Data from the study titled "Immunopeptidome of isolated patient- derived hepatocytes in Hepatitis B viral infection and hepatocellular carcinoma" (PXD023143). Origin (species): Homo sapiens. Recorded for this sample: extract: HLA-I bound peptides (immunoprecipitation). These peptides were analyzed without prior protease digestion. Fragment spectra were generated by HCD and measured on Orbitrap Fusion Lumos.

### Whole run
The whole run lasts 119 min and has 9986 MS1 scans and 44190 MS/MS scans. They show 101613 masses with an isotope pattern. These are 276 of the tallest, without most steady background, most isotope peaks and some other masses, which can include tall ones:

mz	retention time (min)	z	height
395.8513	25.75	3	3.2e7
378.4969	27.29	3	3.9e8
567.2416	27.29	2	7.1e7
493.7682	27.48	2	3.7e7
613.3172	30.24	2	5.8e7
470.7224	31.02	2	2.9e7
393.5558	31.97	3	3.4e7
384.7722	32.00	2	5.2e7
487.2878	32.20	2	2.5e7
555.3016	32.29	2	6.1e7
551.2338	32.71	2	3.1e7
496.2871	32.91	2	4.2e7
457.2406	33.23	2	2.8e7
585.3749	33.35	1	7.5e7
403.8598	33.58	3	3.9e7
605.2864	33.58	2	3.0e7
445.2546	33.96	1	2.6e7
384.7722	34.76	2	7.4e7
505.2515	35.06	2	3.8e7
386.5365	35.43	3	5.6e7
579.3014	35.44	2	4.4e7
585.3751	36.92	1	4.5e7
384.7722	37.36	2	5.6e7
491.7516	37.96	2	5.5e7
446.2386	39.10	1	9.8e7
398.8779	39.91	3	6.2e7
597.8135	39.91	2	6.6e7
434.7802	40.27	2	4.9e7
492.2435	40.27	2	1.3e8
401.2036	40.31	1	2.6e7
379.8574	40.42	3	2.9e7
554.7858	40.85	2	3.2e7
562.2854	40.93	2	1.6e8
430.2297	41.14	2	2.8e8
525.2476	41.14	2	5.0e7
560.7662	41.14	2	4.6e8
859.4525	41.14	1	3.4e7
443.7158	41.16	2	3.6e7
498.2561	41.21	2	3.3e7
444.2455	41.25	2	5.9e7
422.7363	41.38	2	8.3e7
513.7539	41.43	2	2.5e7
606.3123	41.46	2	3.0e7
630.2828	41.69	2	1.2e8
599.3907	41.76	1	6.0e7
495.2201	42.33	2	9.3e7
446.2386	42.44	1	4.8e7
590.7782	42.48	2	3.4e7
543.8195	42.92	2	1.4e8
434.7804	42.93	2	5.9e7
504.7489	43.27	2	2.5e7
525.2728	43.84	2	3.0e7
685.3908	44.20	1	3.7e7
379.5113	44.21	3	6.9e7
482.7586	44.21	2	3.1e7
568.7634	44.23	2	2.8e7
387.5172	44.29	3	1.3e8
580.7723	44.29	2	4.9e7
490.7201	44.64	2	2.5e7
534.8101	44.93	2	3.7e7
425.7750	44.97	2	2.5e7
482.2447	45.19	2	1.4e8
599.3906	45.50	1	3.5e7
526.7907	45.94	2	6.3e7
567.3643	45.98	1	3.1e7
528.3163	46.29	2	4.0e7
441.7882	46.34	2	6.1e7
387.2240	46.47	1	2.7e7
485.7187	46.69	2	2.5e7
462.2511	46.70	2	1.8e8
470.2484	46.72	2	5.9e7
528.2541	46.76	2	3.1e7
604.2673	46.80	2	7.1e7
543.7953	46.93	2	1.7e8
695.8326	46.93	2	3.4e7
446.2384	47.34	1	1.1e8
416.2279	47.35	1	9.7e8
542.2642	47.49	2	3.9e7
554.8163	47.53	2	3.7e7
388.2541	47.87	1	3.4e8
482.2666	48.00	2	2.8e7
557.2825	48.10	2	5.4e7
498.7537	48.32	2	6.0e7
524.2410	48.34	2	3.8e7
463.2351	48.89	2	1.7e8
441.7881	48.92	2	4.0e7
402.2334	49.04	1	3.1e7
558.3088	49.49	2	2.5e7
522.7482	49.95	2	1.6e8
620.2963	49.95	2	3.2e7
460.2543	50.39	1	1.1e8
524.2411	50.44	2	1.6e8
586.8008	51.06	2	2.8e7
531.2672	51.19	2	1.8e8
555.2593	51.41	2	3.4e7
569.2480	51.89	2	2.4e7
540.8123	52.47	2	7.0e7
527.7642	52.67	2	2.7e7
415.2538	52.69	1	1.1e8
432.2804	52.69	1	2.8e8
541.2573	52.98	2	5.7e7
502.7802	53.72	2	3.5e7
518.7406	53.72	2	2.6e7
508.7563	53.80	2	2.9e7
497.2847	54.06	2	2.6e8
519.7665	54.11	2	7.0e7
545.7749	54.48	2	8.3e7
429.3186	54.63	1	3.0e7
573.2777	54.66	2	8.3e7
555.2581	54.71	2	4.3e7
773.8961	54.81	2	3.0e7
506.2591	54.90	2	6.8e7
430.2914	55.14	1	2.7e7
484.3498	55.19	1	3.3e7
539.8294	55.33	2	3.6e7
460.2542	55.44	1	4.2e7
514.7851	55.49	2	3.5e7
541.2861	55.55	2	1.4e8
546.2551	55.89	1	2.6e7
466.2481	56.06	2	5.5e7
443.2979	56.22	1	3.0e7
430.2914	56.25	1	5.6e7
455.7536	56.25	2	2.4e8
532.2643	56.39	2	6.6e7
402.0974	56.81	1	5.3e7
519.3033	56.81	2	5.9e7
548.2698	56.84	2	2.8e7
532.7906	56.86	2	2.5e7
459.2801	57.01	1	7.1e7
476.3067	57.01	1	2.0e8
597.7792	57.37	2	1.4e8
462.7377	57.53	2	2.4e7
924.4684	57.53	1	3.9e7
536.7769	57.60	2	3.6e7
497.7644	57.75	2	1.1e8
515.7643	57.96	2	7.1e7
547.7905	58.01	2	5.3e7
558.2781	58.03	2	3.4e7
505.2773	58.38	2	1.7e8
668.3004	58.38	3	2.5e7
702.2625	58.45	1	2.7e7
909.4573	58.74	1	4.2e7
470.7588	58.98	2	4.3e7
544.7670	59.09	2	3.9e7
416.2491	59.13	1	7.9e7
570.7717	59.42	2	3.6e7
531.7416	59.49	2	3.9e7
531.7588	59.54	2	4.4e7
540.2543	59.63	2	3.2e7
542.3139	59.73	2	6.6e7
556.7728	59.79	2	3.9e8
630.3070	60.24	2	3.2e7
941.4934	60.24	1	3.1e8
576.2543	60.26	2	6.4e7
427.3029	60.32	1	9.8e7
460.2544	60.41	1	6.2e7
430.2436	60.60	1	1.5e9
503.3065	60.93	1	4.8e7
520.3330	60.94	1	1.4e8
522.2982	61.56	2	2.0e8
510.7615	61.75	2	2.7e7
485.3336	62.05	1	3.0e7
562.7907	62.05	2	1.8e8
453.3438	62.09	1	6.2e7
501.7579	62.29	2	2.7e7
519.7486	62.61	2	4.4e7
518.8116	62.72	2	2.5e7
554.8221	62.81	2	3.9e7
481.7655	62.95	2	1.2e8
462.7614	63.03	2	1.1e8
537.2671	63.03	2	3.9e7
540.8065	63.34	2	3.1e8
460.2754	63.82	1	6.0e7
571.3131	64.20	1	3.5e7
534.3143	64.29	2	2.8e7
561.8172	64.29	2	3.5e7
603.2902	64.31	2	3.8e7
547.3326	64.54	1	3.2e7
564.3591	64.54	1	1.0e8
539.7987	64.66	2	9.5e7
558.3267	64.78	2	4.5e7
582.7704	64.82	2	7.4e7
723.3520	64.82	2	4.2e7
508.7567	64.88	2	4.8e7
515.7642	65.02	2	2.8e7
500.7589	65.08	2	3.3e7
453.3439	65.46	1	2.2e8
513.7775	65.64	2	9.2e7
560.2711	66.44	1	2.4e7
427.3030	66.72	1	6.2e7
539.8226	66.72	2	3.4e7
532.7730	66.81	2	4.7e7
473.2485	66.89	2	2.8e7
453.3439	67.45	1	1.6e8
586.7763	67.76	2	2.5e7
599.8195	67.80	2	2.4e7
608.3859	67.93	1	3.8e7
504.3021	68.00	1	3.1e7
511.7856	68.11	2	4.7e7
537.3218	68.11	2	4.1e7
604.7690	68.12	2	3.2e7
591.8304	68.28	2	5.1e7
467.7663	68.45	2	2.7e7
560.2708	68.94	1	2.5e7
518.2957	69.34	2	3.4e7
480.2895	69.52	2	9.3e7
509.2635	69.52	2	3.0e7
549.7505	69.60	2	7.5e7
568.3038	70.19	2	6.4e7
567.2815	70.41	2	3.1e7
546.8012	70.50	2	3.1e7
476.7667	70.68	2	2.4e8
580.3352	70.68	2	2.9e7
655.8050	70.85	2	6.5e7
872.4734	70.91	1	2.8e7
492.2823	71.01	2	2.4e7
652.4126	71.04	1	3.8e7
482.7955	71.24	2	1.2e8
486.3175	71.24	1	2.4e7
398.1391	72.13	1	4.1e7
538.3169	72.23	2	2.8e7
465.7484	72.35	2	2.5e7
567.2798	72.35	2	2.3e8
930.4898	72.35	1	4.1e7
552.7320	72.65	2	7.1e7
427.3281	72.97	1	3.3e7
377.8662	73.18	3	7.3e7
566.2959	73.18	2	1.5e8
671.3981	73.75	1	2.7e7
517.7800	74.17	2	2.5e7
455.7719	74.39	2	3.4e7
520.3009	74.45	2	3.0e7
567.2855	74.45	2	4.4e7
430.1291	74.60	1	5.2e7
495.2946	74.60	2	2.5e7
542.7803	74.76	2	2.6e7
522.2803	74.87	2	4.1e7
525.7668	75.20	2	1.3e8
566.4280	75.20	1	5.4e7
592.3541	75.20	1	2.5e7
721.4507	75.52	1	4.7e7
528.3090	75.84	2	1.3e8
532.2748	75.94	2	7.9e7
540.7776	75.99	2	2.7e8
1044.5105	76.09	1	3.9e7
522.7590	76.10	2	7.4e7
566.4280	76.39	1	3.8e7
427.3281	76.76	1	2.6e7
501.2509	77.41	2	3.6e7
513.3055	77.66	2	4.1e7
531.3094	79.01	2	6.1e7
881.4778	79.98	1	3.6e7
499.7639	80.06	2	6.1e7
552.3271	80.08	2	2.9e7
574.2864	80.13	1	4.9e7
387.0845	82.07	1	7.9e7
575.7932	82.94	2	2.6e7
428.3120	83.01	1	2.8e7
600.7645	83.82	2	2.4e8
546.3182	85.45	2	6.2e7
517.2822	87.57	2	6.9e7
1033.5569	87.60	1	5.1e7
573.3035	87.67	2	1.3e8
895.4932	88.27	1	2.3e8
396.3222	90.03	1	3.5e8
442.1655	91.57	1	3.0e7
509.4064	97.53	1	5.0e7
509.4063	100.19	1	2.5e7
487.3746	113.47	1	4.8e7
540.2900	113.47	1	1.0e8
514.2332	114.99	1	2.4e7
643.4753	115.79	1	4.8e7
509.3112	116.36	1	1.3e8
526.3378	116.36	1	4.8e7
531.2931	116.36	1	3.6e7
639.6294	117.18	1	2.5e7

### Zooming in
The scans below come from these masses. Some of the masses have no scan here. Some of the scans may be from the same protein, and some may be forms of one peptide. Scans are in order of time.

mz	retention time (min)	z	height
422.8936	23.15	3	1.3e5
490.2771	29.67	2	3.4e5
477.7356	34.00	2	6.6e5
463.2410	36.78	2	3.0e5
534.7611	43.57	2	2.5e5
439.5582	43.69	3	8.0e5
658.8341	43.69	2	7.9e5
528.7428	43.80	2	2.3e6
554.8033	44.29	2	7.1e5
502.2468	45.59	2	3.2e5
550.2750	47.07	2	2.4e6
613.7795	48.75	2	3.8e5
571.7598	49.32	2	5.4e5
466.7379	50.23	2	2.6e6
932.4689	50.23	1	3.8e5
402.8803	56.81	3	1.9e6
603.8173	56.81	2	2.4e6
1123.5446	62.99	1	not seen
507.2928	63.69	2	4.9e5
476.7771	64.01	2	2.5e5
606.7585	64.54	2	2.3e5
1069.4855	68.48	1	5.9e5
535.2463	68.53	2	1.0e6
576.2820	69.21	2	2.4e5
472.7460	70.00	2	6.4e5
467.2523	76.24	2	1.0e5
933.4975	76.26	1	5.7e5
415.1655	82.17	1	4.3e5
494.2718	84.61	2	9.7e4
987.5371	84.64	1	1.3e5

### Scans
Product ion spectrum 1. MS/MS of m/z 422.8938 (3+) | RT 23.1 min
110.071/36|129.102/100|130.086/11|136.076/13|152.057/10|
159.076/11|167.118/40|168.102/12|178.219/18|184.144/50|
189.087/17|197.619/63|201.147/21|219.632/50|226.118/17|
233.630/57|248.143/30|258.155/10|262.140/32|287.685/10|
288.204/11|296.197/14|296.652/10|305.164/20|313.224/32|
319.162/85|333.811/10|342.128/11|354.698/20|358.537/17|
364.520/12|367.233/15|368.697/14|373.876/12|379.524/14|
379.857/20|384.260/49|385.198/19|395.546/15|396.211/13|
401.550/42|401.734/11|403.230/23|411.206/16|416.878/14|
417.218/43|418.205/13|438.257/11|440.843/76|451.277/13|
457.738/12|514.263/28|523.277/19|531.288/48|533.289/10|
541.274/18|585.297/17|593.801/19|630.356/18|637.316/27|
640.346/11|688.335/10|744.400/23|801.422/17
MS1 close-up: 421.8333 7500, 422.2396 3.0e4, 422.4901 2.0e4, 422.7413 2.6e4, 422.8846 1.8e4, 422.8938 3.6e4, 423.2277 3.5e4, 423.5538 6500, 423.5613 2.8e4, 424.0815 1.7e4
Candidates, best first:
1. TRAHGNVQDRI (prob. 99%)
From: DNA damage-binding protein 1 (DDB1, Q16531)
Peak assignments: 110.071 (imm(H)); 233.630 (b4++); 258.155 (b2); 262.140 (b5++); 288.204 (y2); 319.162 (b6++); 368.697 (b7++); 403.230 (y3); 417.218 (parent-NH3+++); 514.263 (y4-NH3); 523.277 (b5); 531.288 (y4); 630.356 (y5); 637.316 (b6); 744.400 (y6); 801.422 (y7)

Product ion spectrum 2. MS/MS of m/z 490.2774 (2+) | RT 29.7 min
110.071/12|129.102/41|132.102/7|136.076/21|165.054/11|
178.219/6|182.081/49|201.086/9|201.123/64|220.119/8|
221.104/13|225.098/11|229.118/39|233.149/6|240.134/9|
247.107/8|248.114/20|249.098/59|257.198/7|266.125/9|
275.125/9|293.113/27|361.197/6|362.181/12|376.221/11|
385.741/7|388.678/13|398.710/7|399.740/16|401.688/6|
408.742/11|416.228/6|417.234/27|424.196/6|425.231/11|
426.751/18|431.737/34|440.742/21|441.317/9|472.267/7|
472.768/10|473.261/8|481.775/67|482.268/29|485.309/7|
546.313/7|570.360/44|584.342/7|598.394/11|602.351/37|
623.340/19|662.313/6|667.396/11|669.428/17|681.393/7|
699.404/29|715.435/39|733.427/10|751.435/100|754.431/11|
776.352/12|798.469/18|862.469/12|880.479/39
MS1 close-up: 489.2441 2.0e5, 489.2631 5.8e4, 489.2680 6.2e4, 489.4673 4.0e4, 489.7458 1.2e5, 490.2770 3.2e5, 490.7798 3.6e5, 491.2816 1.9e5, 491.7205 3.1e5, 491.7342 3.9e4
Candidates, best first:
1. VEKKLAEY (prob. 99%)
From: Histone acetyltransferase type B catalytic subunit (HAT1, O14929)
Peak assignments: 136.076 (imm(Y)); 182.081 (y1); 201.086 (int AE); 201.123 (a2); 229.118 (b2); 257.198 (int KK); 293.113 (y2-H2O); 376.221 (y6++); 399.740 (b7++); 431.737 (y7-H2O++); 440.742 (y7++); 441.317 (int KKLA); 485.309 (b4); 598.394 (b5); 623.340 (y5); 669.428 (b6); 733.427 (y6-H2O); 751.435 (y6); 798.469 (b7); 862.469 (y7-H2O); 880.479 (y7)

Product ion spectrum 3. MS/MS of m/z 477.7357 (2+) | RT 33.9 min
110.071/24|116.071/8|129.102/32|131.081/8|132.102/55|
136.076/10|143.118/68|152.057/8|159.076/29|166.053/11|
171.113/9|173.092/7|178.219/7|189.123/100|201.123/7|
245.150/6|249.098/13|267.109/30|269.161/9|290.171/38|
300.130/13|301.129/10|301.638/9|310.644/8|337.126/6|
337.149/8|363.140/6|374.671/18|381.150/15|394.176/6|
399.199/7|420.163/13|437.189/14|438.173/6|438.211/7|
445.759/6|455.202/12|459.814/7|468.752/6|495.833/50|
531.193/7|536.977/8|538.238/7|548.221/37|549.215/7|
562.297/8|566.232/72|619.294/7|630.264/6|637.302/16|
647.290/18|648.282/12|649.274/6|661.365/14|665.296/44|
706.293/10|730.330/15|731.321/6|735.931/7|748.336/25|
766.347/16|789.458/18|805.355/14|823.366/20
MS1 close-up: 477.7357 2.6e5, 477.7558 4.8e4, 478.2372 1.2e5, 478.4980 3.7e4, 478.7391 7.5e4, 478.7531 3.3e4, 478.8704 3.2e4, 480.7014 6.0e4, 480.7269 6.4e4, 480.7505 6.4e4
Candidates, best first:
1. EHNGQVTGI (prob. 99%)
From: Actin-related protein 2/3 complex subunit 1B (ARPC1B, O15143)
Peak assignments: 110.071 (imm(H)); 131.081 (int TG-CO); 132.102 (y1); 159.076 (int TG); 171.113 (y2-H2O); 189.123 (y2); 201.123 (int VT); 249.098 (b2-H2O); 267.109 (b2); 290.171 (y3); 300.130 (int NGQ); 363.140 (b3-H2O); 374.671 (b7-H2O++); 381.150 (b3); 399.199 (int NGQV); 420.163 (b4-H2O); 437.189 (int HNGQ); 438.173 (b4); 538.238 (a5); 548.221 (b5-H2O); 566.232 (b5); 637.302 (a6); 647.290 (b6-H2O); 665.296 (b6); 748.336 (b7-H2O); 766.347 (b7); 805.355 (b8-H2O); 823.366 (b8)

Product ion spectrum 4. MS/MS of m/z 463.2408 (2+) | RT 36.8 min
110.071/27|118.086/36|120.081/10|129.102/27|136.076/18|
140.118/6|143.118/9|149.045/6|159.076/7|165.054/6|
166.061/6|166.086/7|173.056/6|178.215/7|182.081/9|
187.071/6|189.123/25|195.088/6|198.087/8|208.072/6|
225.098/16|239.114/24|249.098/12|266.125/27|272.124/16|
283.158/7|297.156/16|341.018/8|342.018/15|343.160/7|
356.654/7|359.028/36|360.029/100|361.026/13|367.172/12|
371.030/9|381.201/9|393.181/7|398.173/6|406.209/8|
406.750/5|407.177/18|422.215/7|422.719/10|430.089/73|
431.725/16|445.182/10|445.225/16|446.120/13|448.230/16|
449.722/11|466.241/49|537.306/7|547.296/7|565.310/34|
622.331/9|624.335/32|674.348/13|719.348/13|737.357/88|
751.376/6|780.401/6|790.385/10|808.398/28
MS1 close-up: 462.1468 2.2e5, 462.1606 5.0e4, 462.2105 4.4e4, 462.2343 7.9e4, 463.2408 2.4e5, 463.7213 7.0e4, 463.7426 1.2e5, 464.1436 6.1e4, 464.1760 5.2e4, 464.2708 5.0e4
Candidates, best first:
1. HQTVVGDAV (prob. 99%)
From: Signal-induced proliferation-associated 1-like protein 2 (SIPA1L2, Q9P2F8)
Peak assignments: 110.071 (imm(H)); 118.086 (y1); 189.123 (y2); 249.098 (b2-NH3); 266.125 (b2); 272.124 (int VGD); 283.158 (b5++); 343.160 (y4-H2O); 367.172 (b3); 448.230 (b4-H2O); 466.241 (b4); 547.296 (b5-H2O); 565.310 (b5); 622.331 (b6); 719.348 (b7-H2O); 737.357 (b7); 780.401 (a8); 790.385 (b8-H2O); 808.398 (b8)

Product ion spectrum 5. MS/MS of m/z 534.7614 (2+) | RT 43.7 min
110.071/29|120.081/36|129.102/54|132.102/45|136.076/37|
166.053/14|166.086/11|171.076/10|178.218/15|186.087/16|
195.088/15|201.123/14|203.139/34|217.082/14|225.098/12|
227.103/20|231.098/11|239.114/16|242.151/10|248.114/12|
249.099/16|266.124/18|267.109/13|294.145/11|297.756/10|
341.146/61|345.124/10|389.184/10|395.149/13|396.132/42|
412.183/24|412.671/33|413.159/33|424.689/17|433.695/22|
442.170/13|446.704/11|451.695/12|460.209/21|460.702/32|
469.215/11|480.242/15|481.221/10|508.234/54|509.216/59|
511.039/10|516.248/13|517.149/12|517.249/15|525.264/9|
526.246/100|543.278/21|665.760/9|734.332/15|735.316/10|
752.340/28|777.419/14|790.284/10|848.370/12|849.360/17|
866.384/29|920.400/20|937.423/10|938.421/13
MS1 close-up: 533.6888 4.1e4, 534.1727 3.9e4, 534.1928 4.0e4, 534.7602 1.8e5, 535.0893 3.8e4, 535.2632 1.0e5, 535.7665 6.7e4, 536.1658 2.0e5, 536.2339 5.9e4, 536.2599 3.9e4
Candidates, best first:
1. QHM[Oxidation]IPENAL (prob. 99%)
From: Nuclear receptor-binding protein (NRBP1, Q9UHY1)
Peak assignments: 110.071 (imm(H)); 132.102 (y1); 186.087 (int NA); 203.139 (y2); 227.103 (int PE); 248.114 (b2-H2O); 249.099 (b2-NH3); 266.124 (b2); 341.146 (int PEN); 395.149 (b3-H2O); 396.132 (b3-NH3); 412.183 (int PENA); 413.159 (b3); 424.689 (b7-H2O++); 433.695 (b7++); 460.209 (b8-H2O++); 460.702 (b8-NH3++); 469.215 (b8++); 508.234 (b4-H2O); 509.216 (b4-NH3); 525.264 (y5-H2O); 526.246 (b4); 543.278 (y5); 734.332 (b6-H2O); 735.316 (b6-NH3); 752.340 (b6); 848.370 (b7-H2O); 849.360 (b7-NH3); 866.384 (b7); 920.400 (b8-NH3); 937.423 (b8)

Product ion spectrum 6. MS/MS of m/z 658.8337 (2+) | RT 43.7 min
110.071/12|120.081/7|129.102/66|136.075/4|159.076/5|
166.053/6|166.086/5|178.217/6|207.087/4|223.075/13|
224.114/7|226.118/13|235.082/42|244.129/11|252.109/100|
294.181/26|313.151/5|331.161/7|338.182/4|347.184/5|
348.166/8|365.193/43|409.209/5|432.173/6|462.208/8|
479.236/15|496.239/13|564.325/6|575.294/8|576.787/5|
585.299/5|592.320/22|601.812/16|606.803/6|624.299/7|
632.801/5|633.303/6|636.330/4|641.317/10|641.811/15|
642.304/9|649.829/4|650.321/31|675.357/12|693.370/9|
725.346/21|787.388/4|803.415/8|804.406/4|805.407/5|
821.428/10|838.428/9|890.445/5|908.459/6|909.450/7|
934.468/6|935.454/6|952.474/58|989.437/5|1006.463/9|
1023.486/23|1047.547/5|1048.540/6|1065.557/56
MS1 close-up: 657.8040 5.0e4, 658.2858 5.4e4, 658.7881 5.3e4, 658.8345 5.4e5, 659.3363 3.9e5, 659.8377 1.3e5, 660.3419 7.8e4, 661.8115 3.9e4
Candidates, best first:
1. NHINITQSDKF (prob. 99%)
From: DDB1- and CUL4-associated factor 6 (DCAF6, Q58WW2)
Peak assignments: 110.071 (imm(H)); 120.081 (imm(F)); 166.086 (y1); 224.114 (a2); 235.082 (b2-NH3); 244.129 (int DK); 252.109 (b2); 294.181 (y2); 313.151 (int SDK-H2O); 331.161 (int SDK); 338.182 (b6-H2O++); 347.184 (b6++); 348.166 (b3-NH3); 365.193 (b3); 409.209 (y3); 432.173 (int TQSD); 462.208 (b4-NH3); 479.236 (b4); 496.239 (y4); 564.325 (a5); 575.294 (b5-NH3); 592.320 (b5); 601.812 (y10++); 624.299 (y5); 649.829 (parent-H2O++); 650.321 (parent-NH3++); 675.357 (b6-H2O); 693.370 (b6); 725.346 (y6); 803.415 (b7-H2O); 804.406 (b7-NH3); 821.428 (b7); 838.428 (y7); 890.445 (b8-H2O); 908.459 (b8); 934.468 (y8-H2O); 935.454 (y8-NH3); 952.474 (y8); 1006.463 (b9-NH3); 1023.486 (b9); 1047.547 (y9-H2O); 1048.540 (y9-NH3); 1065.557 (y9)

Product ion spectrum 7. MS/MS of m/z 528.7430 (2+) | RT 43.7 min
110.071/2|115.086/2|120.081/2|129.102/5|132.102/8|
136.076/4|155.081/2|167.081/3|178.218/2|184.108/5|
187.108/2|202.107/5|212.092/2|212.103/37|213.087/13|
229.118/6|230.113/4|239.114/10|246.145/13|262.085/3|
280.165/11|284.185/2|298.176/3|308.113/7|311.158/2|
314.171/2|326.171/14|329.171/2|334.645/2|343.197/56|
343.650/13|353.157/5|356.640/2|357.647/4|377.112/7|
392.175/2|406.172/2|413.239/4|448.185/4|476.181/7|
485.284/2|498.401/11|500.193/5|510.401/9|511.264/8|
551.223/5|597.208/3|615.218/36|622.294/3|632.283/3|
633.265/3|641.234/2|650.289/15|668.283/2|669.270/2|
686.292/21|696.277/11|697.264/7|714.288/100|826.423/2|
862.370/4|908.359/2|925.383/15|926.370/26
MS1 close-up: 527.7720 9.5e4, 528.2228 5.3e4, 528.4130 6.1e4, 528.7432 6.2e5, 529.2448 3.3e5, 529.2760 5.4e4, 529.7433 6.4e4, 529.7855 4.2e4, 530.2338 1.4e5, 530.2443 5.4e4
Candidates, best first:
1. THNM[Oxidation]DVPNI (prob. 99%)
From: Eukaryotic translation initiation factor 5A-1 (EIF5A, P63241) (or a close relative)
Peak assignments: 110.071 (imm(H)); 132.102 (y1); 184.108 (int PN-CO); 212.103 (int PN); 229.118 (y2-NH3); 239.114 (b2); 246.145 (y2); 262.085 (int NM[Oxidation]); 308.113 (b5++); 326.171 (y3-NH3); 343.197 (y3); 353.157 (b3); 357.647 (b6++); 377.112 (int NM[Oxidation]D); 406.172 (b7++); 476.181 (int NM[Oxidation]DV); 500.193 (b4); 551.223 (b5-CH4SO); 597.208 (b5-H2O); 615.218 (b5); 650.289 (b6-CH4SO); 686.292 (a6); 696.277 (b6-H2O); 697.264 (b6-NH3); 714.288 (b6); 908.359 (b8-NH3); 925.383 (b8)

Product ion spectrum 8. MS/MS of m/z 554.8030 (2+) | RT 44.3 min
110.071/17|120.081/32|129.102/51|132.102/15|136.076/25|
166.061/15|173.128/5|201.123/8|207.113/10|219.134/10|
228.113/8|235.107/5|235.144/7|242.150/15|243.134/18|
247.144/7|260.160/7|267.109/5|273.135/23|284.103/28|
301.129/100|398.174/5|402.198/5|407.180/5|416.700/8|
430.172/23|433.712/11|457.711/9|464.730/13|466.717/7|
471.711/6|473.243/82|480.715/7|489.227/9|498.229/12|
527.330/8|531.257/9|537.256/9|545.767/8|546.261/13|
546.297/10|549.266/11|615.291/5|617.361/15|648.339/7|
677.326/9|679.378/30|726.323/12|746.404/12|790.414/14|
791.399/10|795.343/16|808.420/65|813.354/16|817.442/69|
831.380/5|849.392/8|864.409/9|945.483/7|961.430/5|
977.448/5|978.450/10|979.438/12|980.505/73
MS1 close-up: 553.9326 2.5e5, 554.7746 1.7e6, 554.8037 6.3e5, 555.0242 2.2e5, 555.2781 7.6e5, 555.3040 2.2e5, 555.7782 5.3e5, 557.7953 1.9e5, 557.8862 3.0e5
Candidates, best first:
1. KYAELRDTI (prob. 98%)
From: Unconventional myosin-VI (MYO6, Q9UM54)
Peak assignments: 132.102 (y1); 136.076 (imm(Y)); 617.361 (y5); 746.404 (y6); 817.442 (y7); 980.505 (y8)
Likely co-fragmented peptide: YHEGKSFQL/2 at m/z 554.77, with 260.160 (y2); 301.129 (b2); 430.172 (b3); 615.291 (b5); 679.378 (y6); 808.420 (y7); 849.392 (b7); 945.483 (y8); 977.448 (b8)

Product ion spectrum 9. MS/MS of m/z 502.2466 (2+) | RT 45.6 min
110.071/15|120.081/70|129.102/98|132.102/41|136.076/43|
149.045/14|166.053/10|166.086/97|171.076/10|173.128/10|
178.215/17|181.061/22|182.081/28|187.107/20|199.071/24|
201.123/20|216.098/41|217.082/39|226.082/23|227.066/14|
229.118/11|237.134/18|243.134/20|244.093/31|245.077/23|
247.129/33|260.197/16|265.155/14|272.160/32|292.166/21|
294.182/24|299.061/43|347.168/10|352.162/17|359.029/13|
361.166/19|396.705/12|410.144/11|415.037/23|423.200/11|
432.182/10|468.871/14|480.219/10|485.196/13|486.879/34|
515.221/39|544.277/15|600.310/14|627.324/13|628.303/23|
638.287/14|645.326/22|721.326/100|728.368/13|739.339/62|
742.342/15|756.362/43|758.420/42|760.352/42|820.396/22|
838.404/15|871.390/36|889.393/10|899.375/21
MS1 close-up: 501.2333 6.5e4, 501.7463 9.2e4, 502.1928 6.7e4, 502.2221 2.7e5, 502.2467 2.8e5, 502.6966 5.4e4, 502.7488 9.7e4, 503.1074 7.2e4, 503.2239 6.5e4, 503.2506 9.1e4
Candidates, best first:
1. VHDAGTGTVF (prob. 99%)
From: Sialidase-4 (NEU4, Q8WWR8)
Peak assignments: 110.071 (imm(H)); 120.081 (imm(F)); 166.086 (y1); 216.098 (int GTG); 237.134 (b2); 244.093 (int DAG); 265.155 (y2); 352.162 (b3); 361.166 (b8-H2O++); 423.200 (b4); 480.219 (b5); 638.287 (b7); 721.326 (b8-H2O); 739.339 (b8); 820.396 (b9-H2O); 838.404 (b9)

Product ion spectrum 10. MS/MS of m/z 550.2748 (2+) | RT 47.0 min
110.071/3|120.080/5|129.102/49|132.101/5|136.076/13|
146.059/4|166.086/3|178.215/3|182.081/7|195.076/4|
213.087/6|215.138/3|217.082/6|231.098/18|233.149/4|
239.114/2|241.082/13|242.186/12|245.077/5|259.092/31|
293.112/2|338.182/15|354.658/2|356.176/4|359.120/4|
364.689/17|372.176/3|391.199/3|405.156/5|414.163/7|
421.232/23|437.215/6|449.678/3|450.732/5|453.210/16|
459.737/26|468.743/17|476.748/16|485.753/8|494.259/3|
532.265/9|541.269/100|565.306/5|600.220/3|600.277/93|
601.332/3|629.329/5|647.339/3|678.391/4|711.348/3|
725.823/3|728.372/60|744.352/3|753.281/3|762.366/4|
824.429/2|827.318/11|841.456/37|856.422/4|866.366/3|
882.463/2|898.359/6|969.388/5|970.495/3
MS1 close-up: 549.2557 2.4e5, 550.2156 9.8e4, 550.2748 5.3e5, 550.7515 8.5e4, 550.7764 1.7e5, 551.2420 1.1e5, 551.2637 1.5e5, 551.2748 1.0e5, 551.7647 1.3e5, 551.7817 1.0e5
Candidates, best first:
1. EELKFDRY (prob. 99%)
From: Protein HTATIP2 (HTATIP2, Q9BUP3)
Peak assignments: 120.080 (imm(F)); 136.076 (imm(Y)); 182.081 (y1); 231.098 (a2); 241.082 (b2-H2O); 242.186 (int LK); 259.092 (b2); 338.182 (y2); 356.176 (y5-NH3++); 364.689 (y5++); 372.176 (b3); 391.199 (int KFD); 421.232 (y6++); 450.732 (b7-H2O++); 453.210 (y3); 459.737 (b7++); 476.748 (y7-H2O++); 485.753 (y7++); 541.269 (parent-H2O++); 600.277 (y4); 629.329 (b5-H2O); 647.339 (b5); 711.348 (y5-NH3); 728.372 (y5); 744.352 (b6-H2O); 762.366 (b6); 824.429 (y6-NH3); 841.456 (y6); 970.495 (y7)

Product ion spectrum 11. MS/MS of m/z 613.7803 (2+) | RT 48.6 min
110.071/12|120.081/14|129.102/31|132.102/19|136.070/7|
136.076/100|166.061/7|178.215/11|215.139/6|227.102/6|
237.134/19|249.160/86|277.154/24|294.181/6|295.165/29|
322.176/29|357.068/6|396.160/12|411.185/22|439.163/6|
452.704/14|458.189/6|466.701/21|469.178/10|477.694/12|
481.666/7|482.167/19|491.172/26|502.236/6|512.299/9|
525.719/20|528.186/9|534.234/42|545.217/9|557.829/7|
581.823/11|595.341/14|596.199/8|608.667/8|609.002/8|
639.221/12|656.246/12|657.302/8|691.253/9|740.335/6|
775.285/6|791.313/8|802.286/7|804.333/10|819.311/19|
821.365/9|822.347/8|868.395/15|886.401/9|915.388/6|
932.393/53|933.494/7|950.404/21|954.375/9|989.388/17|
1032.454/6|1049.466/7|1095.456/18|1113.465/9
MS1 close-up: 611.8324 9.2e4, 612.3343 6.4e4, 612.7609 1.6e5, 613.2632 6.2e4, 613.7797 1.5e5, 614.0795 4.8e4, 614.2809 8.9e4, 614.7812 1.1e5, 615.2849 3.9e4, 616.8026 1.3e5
Candidates, best first:
1. LYQDHM[Oxidation]QYI (prob. 99%)
From: Protein Wnt-5a (WNT5A, P41221)
Peak assignments: 110.071 (imm(H)); 132.102 (y1); 136.076 (imm(Y)); 249.160 (a2); 277.154 (b2); 295.165 (y2); 439.163 (int M[Oxidation]QY); 458.189 (b7-NH3++); 466.701 (b7++); 528.186 (int QDHM[Oxidation]); 657.302 (b5); 740.335 (b6-CH4SO); 804.333 (b6); 822.347 (y6); 868.395 (b7-CH4SO); 886.401 (y7-CH4SO); 932.393 (b7); 950.404 (y7); 1049.466 (y8-CH4SO); 1095.456 (b8); 1113.465 (y8)

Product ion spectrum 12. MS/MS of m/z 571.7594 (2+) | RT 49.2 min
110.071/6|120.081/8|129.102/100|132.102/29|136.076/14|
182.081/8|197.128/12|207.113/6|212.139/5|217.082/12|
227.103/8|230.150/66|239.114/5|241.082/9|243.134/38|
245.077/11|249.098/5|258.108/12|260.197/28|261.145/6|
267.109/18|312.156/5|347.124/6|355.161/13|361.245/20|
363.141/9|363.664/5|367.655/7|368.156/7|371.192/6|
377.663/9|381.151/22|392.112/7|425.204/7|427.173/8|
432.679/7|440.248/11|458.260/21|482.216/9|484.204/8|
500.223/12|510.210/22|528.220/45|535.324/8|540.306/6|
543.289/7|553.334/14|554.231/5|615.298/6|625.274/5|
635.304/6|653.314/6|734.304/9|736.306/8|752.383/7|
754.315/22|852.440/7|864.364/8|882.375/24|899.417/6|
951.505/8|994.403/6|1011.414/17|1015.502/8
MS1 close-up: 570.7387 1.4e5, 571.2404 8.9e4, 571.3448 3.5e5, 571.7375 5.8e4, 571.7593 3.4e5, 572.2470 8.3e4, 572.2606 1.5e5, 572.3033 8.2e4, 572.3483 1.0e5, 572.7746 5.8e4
Candidates, best first:
1. EHNFPEQEI (prob. 99%)
From: NFX1-type zinc finger-containing protein 1 (ZNFX1, Q9P2E3)
Peak assignments: 110.071 (imm(H)); 120.081 (imm(F)); 132.102 (y1); 239.114 (a2); 243.134 (y2-H2O); 249.098 (b2-H2O); 261.145 (y2); 267.109 (b2); 355.161 (int PEQ); 363.141 (b3-H2O); 371.192 (y3-H2O); 377.663 (b6++); 381.151 (b3); 484.204 (int PEQE); 500.223 (a4); 510.210 (b4-H2O); 528.220 (b4); 615.298 (y5); 625.274 (b5); 736.306 (b6-H2O); 754.315 (b6); 864.364 (b7-H2O); 882.375 (b7); 1011.414 (b8)

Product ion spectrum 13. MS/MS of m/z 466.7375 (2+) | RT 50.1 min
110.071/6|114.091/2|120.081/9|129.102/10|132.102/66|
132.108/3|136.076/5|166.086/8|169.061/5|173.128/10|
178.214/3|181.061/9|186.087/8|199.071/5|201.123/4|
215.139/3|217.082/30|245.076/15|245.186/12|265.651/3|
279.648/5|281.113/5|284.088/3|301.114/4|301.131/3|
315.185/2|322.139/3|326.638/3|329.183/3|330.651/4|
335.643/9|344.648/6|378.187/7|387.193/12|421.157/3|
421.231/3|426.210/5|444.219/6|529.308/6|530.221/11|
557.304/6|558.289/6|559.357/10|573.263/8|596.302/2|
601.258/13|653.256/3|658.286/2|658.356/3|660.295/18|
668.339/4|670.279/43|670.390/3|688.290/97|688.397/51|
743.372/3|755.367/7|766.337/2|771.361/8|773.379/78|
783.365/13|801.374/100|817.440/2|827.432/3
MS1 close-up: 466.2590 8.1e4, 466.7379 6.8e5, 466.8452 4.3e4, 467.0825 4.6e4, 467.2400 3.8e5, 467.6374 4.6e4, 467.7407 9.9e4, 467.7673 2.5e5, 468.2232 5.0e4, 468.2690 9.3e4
Candidates, best first:
1. DEERASLL (prob. 99%)
From: Protein LYRIC (MTDH, Q86UE4)
Peak assignments: 114.091 (y1-H2O); 132.102 (y1); 173.128 (int SL-CO); 201.123 (int SL); 217.082 (a2); 245.076 (b2); 245.186 (y2); 301.131 (b5++); 335.643 (b6-H2O++); 344.648 (b6++); 444.219 (int ERAS); 530.221 (b4); 559.357 (y5); 573.263 (a5); 601.258 (b5); 660.295 (a6); 670.279 (b6-H2O); 670.390 (y6-H2O); 688.290 (b6); 688.397 (y6); 773.379 (a7); 783.365 (b7-H2O); 801.374 (b7); 817.440 (y7)

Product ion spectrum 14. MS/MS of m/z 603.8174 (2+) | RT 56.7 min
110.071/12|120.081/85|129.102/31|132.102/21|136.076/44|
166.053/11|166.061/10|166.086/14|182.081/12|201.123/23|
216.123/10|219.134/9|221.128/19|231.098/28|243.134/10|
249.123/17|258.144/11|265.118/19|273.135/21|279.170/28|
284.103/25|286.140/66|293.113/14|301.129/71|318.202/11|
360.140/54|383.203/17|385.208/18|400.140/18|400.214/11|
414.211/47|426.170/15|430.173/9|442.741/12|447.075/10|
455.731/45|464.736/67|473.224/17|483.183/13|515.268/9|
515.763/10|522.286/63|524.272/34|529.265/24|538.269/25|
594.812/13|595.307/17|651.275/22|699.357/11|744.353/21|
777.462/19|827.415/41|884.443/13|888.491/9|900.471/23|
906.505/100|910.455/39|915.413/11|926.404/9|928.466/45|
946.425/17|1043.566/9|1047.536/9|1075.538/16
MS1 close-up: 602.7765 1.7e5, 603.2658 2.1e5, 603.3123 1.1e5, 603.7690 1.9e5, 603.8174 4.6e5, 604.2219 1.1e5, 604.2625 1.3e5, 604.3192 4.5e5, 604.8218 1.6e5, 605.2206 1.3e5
Candidates, best first:
1. YHERLQTFL (prob. 99%)
From: Histone acetyltransferase type B catalytic subunit (HAT1, O14929)
Peak assignments: 110.071 (imm(H)); 120.081 (imm(F)); 132.102 (y1); 136.076 (imm(Y)); 221.128 (int TF-CO); 249.123 (int TF); 273.135 (a2); 279.170 (y2); 301.129 (b2); 414.211 (b6++); 430.173 (b3); 455.731 (b7-H2O++); 464.736 (b7++); 522.286 (y8++); 529.265 (b8-H2O++); 538.269 (b8++); 594.812 (parent-H2O++); 595.307 (parent-NH3++); 699.357 (b5); 777.462 (y6); 827.415 (b6); 888.491 (y7-H2O); 900.471 (a7); 906.505 (y7); 910.455 (b7-H2O); 928.466 (b7); 1043.566 (y8); 1047.536 (a8); 1075.538 (b8)

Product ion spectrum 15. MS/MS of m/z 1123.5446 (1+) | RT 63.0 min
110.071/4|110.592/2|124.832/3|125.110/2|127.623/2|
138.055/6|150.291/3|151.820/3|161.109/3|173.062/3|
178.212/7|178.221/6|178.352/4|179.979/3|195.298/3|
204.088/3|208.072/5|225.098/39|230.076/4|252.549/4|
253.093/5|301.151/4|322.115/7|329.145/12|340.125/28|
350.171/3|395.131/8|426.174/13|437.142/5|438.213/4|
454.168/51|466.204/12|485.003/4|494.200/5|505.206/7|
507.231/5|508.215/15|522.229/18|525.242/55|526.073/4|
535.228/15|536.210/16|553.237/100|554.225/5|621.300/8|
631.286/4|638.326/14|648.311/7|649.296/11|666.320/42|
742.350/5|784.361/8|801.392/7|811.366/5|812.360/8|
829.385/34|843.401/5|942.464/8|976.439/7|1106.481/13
Candidates, best first:
1. SHDNVIYIY (prob. 99%)
From: Echinoderm microtubule-associated protein-like 3 (EML3, Q32P44)
Peak assignments: 110.071 (imm(H)); 225.098 (b2); 230.076 (int DN); 253.093 (int HD); 329.145 (int DNV); 340.125 (b3); 426.174 (a4); 437.142 (b4-NH3); 454.168 (b4); 466.204 (int HDNV); 525.242 (a5); 535.228 (b5-H2O); 536.210 (b5-NH3); 553.237 (b5); 638.326 (a6); 648.311 (b6-H2O); 649.296 (b6-NH3); 666.320 (b6); 801.392 (a7); 811.366 (b7-H2O); 812.360 (b7-NH3); 829.385 (b7); 942.464 (b8)

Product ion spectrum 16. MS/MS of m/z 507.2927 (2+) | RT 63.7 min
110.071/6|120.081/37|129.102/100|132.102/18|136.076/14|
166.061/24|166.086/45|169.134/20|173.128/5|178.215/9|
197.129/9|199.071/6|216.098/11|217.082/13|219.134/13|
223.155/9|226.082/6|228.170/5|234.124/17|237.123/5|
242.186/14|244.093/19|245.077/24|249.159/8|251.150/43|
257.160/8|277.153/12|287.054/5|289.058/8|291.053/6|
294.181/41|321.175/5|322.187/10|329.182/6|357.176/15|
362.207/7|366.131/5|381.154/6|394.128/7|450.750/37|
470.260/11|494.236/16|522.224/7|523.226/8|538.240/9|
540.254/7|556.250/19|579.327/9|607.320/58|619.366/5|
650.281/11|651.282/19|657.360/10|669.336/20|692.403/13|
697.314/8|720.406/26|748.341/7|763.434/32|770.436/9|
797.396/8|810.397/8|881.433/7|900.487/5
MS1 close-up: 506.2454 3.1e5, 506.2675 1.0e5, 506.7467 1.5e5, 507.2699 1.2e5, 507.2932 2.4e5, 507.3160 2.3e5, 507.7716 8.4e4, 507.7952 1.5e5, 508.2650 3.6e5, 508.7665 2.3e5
Candidates, best first:
1. IHAGDILKF (prob. 99%)
From: Archaemetzincin-2 (AMZ2, Q86W34)
Peak assignments: 110.071 (imm(H)); 120.081 (imm(F)); 166.086 (y1); 223.155 (a2); 244.093 (int AGD); 251.150 (b2); 277.153 (y2-NH3); 294.181 (y2); 322.187 (b3); 357.176 (int AGDI); 381.154 (int HAGD); 450.750 (y8++); 494.236 (b5); 579.327 (a6); 607.320 (b6); 692.403 (y6); 720.406 (b7); 763.434 (y7); 900.487 (y8)

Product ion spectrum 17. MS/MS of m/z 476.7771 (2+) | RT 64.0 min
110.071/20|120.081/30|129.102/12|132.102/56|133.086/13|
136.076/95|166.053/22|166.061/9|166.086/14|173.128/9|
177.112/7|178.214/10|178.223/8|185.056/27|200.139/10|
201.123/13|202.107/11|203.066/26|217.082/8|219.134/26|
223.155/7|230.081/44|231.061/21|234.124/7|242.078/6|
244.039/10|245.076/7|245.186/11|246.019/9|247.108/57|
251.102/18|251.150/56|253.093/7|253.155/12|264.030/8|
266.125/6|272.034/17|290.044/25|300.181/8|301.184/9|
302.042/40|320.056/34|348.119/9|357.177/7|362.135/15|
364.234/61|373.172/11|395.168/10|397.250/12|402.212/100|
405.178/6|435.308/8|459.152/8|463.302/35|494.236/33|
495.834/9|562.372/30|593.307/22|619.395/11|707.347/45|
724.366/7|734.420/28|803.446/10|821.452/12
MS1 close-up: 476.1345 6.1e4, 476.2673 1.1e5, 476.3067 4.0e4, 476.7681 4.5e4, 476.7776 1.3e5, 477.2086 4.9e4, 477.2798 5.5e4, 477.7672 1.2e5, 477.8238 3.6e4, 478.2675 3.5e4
Candidates, best first:
1. LHIVVGDSL (prob. 99%)
From: Ceramide kinase (CERK, Q8TCT0)
Peak assignments: 110.071 (imm(H)); 132.102 (y1); 201.123 (y2-H2O); 219.134 (y2); 223.155 (a2); 251.150 (b2); 364.234 (b3); 373.172 (y4-H2O); 435.308 (a4); 463.302 (b4); 562.372 (b5); 619.395 (b6); 734.420 (b7); 803.446 (b8-H2O); 821.452 (b8)

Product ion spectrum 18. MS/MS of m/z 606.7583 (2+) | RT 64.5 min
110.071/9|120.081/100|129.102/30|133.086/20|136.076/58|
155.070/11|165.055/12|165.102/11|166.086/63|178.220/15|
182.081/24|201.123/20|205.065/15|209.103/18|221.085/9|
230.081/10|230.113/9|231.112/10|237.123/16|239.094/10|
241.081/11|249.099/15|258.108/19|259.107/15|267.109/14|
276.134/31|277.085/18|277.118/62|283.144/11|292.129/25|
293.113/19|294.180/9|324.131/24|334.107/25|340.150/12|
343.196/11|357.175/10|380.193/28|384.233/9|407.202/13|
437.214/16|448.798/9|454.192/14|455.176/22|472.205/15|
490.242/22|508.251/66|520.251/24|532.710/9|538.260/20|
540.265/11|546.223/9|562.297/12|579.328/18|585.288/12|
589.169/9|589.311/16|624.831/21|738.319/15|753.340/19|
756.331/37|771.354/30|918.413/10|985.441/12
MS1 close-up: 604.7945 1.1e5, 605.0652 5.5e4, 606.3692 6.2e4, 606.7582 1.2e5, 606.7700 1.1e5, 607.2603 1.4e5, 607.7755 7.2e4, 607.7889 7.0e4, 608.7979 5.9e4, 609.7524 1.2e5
Candidates, best first:
1. QEVDIEGM[Oxidation]EF (prob. 99%)
From: Max dimerization protein 4 (MXD4, Q14582)
Peak assignments: 120.081 (imm(F)); 166.086 (y1); 230.113 (a2); 241.081 (b2-NH3); 258.108 (b2); 277.118 (y2-H2O); 334.107 (int EGM[Oxidation]); 340.150 (b3-NH3); 357.175 (b3); 454.192 (b4-H2O); 455.176 (b4-NH3); 472.205 (b4); 585.288 (b5); 753.340 (b7-H2O); 771.354 (b7)

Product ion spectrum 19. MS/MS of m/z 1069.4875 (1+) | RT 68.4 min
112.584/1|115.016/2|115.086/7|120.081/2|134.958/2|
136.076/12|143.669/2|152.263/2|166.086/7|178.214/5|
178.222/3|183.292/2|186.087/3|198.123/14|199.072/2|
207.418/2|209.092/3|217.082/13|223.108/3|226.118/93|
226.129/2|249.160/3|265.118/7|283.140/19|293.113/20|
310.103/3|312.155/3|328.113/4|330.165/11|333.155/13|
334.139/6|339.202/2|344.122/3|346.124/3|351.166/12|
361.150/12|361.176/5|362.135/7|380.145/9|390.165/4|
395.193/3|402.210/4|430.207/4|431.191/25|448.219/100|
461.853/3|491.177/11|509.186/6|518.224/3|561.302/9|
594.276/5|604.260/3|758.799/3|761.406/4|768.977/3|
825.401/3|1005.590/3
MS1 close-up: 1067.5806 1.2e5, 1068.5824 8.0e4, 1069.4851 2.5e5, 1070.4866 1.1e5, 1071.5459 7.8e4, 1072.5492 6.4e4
Candidates, best first:
1. YESELPQGF (prob. 99%)
From: C3a anaphylatoxin chemotactic receptor (C3AR1, Q16581)
Peak assignments: 120.081 (imm(F)); 136.076 (imm(Y)); 166.086 (y1); 186.087 (int QG); 198.123 (int PQ-CO); 199.072 (int ES-H2O); 217.082 (int ES); 223.108 (y2); 226.118 (int PQ); 265.118 (a2); 283.140 (int PQG); 293.113 (b2); 312.155 (int SEL-H2O); 328.113 (int ESE-H2O); 330.165 (int SEL); 333.155 (y3-H2O); 339.202 (int LPQ); 346.124 (int ESE); 351.166 (y3); 380.145 (b3); 430.207 (y4-H2O); 431.191 (y4-NH3); 448.219 (y4); 491.177 (b4-H2O); 509.186 (b4); 561.302 (y5); 604.260 (b5-H2O)

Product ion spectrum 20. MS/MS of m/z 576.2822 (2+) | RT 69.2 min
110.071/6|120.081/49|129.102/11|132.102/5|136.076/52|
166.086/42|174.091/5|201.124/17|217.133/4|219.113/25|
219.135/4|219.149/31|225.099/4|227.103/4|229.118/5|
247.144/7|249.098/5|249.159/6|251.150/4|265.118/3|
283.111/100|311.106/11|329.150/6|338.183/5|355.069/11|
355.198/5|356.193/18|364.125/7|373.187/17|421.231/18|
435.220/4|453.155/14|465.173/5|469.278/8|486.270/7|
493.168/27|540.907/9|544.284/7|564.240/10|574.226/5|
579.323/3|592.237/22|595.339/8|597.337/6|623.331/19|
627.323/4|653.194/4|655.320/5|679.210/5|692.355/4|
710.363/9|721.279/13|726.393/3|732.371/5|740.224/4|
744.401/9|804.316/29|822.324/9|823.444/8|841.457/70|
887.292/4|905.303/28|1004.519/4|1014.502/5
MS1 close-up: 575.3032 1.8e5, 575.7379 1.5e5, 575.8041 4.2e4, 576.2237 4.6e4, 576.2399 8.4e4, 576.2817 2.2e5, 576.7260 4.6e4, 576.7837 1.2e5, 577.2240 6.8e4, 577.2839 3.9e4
Candidates, best first:
1. M[Oxidation]YPFQIHSI (prob. 99%)
From: Phosphatidate cytidylyltransferase 2 (CDS2, O95674)
Peak assignments: 110.071 (imm(H)); 120.081 (imm(F)); 132.102 (y1); 136.076 (imm(Y)); 201.124 (y2-H2O); 219.135 (y2); 225.099 (int HS); 251.150 (int IH); 283.111 (a2); 311.106 (b2); 338.183 (y3-H2O); 356.193 (y3); 373.187 (int PFQ); 421.231 (y7++); 469.278 (y4); 486.270 (int PFQI); 544.284 (parent-CH4SO++); 579.323 (y5-H2O); 597.337 (y5); 623.331 (int PFQIH); 710.363 (int PFQIHS); 726.393 (y6-H2O); 732.371 (b6-CH4SO); 744.401 (y6); 823.444 (y7-H2O); 841.457 (y7); 1004.519 (y8)

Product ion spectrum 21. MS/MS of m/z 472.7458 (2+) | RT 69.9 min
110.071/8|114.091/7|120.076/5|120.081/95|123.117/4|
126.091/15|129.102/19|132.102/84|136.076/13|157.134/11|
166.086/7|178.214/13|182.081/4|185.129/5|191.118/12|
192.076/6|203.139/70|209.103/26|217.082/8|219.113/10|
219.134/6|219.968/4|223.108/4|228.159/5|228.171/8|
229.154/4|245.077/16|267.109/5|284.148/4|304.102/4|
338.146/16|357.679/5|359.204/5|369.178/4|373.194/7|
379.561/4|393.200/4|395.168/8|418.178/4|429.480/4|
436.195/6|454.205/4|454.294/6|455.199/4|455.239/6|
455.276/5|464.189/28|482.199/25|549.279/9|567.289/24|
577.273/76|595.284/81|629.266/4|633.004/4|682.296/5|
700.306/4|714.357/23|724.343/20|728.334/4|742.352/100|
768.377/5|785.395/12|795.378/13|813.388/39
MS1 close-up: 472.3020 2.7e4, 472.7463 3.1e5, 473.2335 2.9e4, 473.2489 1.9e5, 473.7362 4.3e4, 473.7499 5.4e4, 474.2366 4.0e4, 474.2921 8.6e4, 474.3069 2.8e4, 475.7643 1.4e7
Candidates, best first:
1. AHEGSIFAL (prob. 99%)
From: Echinoderm microtubule-associated protein-like 3 (EML3, Q32P44)
Peak assignments: 110.071 (imm(H)); 114.091 (y1-H2O); 120.081 (imm(F)); 132.102 (y1); 185.129 (y2-H2O); 191.118 (int FA-CO); 203.139 (y2); 209.103 (b2); 219.113 (int FA); 267.109 (int HE); 338.146 (b3); 395.168 (b4); 454.205 (a5); 464.189 (b5-H2O); 482.199 (b5); 567.289 (a6); 577.273 (b6-H2O); 595.284 (b6); 714.357 (a7); 724.343 (b7-H2O); 742.352 (b7); 785.395 (a8); 795.378 (b8-H2O); 813.388 (b8)

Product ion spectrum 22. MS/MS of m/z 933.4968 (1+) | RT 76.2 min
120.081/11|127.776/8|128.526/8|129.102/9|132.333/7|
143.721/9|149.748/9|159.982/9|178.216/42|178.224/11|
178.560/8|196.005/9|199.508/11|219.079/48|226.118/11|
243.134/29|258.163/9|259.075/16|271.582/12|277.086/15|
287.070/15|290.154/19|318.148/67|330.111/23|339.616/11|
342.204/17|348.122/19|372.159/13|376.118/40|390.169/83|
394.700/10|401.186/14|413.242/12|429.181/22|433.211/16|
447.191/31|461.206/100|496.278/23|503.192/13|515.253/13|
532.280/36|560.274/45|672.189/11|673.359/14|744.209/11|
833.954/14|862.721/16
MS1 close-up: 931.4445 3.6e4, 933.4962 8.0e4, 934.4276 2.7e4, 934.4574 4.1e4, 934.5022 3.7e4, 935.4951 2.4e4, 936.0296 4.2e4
Candidates, best first:
1. LEM[Oxidation]AVLEI (prob. 99%)
From: Nuclear receptor-binding protein (NRBP1, Q9UHY1) (or a close relative)
Peak assignments: 243.134 (b2); 318.148 (int M[Oxidation]AV); 330.111 (int EM[Oxidation]A-H2O); 342.204 (int VLE); 348.122 (int EM[Oxidation]A); 390.169 (b3); 413.242 (int AVLE); 433.211 (a4); 447.191 (int EM[Oxidation]AV); 461.206 (b4); 496.278 (b5-CH4SO); 532.280 (a5); 560.274 (b5); 673.359 (b6)

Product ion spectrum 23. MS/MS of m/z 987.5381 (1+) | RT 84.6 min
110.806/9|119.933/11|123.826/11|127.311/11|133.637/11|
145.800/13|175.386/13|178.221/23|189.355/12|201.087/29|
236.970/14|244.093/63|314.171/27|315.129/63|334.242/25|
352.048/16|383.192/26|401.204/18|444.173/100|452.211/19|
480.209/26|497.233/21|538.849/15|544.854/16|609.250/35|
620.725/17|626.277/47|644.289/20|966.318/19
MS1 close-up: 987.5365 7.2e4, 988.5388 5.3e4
Candidates, best first:
1. NEAELSLVL (prob. 98%)
From: Vacuolar protein sorting-associated protein 16 homolog (VPS16, Q9H269)
Peak assignments: 201.087 (int EA); 244.093 (b2); 314.171 (int AEL); 315.129 (b3); 401.204 (int AELS); 444.173 (b4); 626.277 (b6-H2O); 644.289 (b6)

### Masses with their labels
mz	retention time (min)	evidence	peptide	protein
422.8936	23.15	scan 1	TRAHGNVQDRI	DDB1
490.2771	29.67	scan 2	VEKKLAEY	HAT1
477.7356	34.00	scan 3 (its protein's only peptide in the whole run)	EHNGQVTGI	ARPC1B (rests on one peptide)
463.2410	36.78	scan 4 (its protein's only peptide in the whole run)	HQTVVGDAV	SIPA1L2 (rests on one peptide)
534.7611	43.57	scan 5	QHM[Oxidation]IPENAL	NRBP1
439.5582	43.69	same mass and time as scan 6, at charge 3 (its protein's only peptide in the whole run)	NHINITQSDKF	DCAF6 (rests on one peptide)
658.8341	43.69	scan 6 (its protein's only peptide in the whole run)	NHINITQSDKF	DCAF6 (rests on one peptide)
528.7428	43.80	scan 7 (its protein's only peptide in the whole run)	THNM[Oxidation]DVPNI	EIF5A (or a close relative) (rests on one peptide)
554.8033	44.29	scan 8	KYAELRDTI	MYO6
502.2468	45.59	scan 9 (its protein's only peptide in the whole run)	VHDAGTGTVF	NEU4 (rests on one peptide)
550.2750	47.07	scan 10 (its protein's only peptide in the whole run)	EELKFDRY	HTATIP2 (rests on one peptide)
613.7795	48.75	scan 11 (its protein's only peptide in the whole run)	LYQDHM[Oxidation]QYI	WNT5A (rests on one peptide)
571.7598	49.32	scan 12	EHNFPEQEI	ZNFX1
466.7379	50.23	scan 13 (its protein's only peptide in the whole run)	DEERASLL	MTDH (rests on one peptide)
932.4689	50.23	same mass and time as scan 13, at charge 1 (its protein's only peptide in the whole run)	DEERASLL	MTDH (rests on one peptide)
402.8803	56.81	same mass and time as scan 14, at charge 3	YHERLQTFL	HAT1
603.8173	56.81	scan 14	YHERLQTFL	HAT1
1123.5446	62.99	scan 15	SHDNVIYIY	EML3
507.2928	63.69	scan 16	IHAGDILKF	AMZ2
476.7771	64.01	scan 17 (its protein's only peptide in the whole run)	LHIVVGDSL	CERK (rests on one peptide)
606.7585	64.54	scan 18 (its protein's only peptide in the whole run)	QEVDIEGM[Oxidation]EF	MXD4 (rests on one peptide)
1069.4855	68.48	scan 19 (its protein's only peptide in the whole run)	YESELPQGF	C3AR1 (rests on one peptide)
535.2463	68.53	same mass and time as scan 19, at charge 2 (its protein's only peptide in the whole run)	YESELPQGF	C3AR1 (rests on one peptide)
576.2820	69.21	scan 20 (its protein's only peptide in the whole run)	M[Oxidation]YPFQIHSI	CDS2 (rests on one peptide)
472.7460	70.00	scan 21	AHEGSIFAL	EML3
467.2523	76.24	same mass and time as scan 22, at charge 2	LEM[Oxidation]AVLEI	NRBP1 (or a close relative)
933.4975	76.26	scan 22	LEM[Oxidation]AVLEI	NRBP1 (or a close relative)
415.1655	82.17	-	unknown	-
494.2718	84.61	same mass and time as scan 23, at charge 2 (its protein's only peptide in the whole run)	NEAELSLVL	VPS16 (rests on one peptide)
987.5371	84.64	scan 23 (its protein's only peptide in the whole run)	NEAELSLVL	VPS16 (rests on one peptide)

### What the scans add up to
- Scans 2 and 14: 2 peptides of Histone acetyltransferase type B catalytic subunit (HAT1, O14929). These scans cover residues 18-25 and 174-182 of its 419 residues.
- Scans 5 and 22: 2 peptides of Nuclear receptor-binding protein (NRBP1, Q9UHY1). These scans cover residues 267-274 and 345-353 of its 535 residues. 1 of the peptides could also come from a close relative.
- Scans 15 and 21: 2 peptides of Echinoderm microtubule-associated protein-like 3 (EML3, Q32P44). These scans cover residues 512-520 and 699-707 of its 896 residues.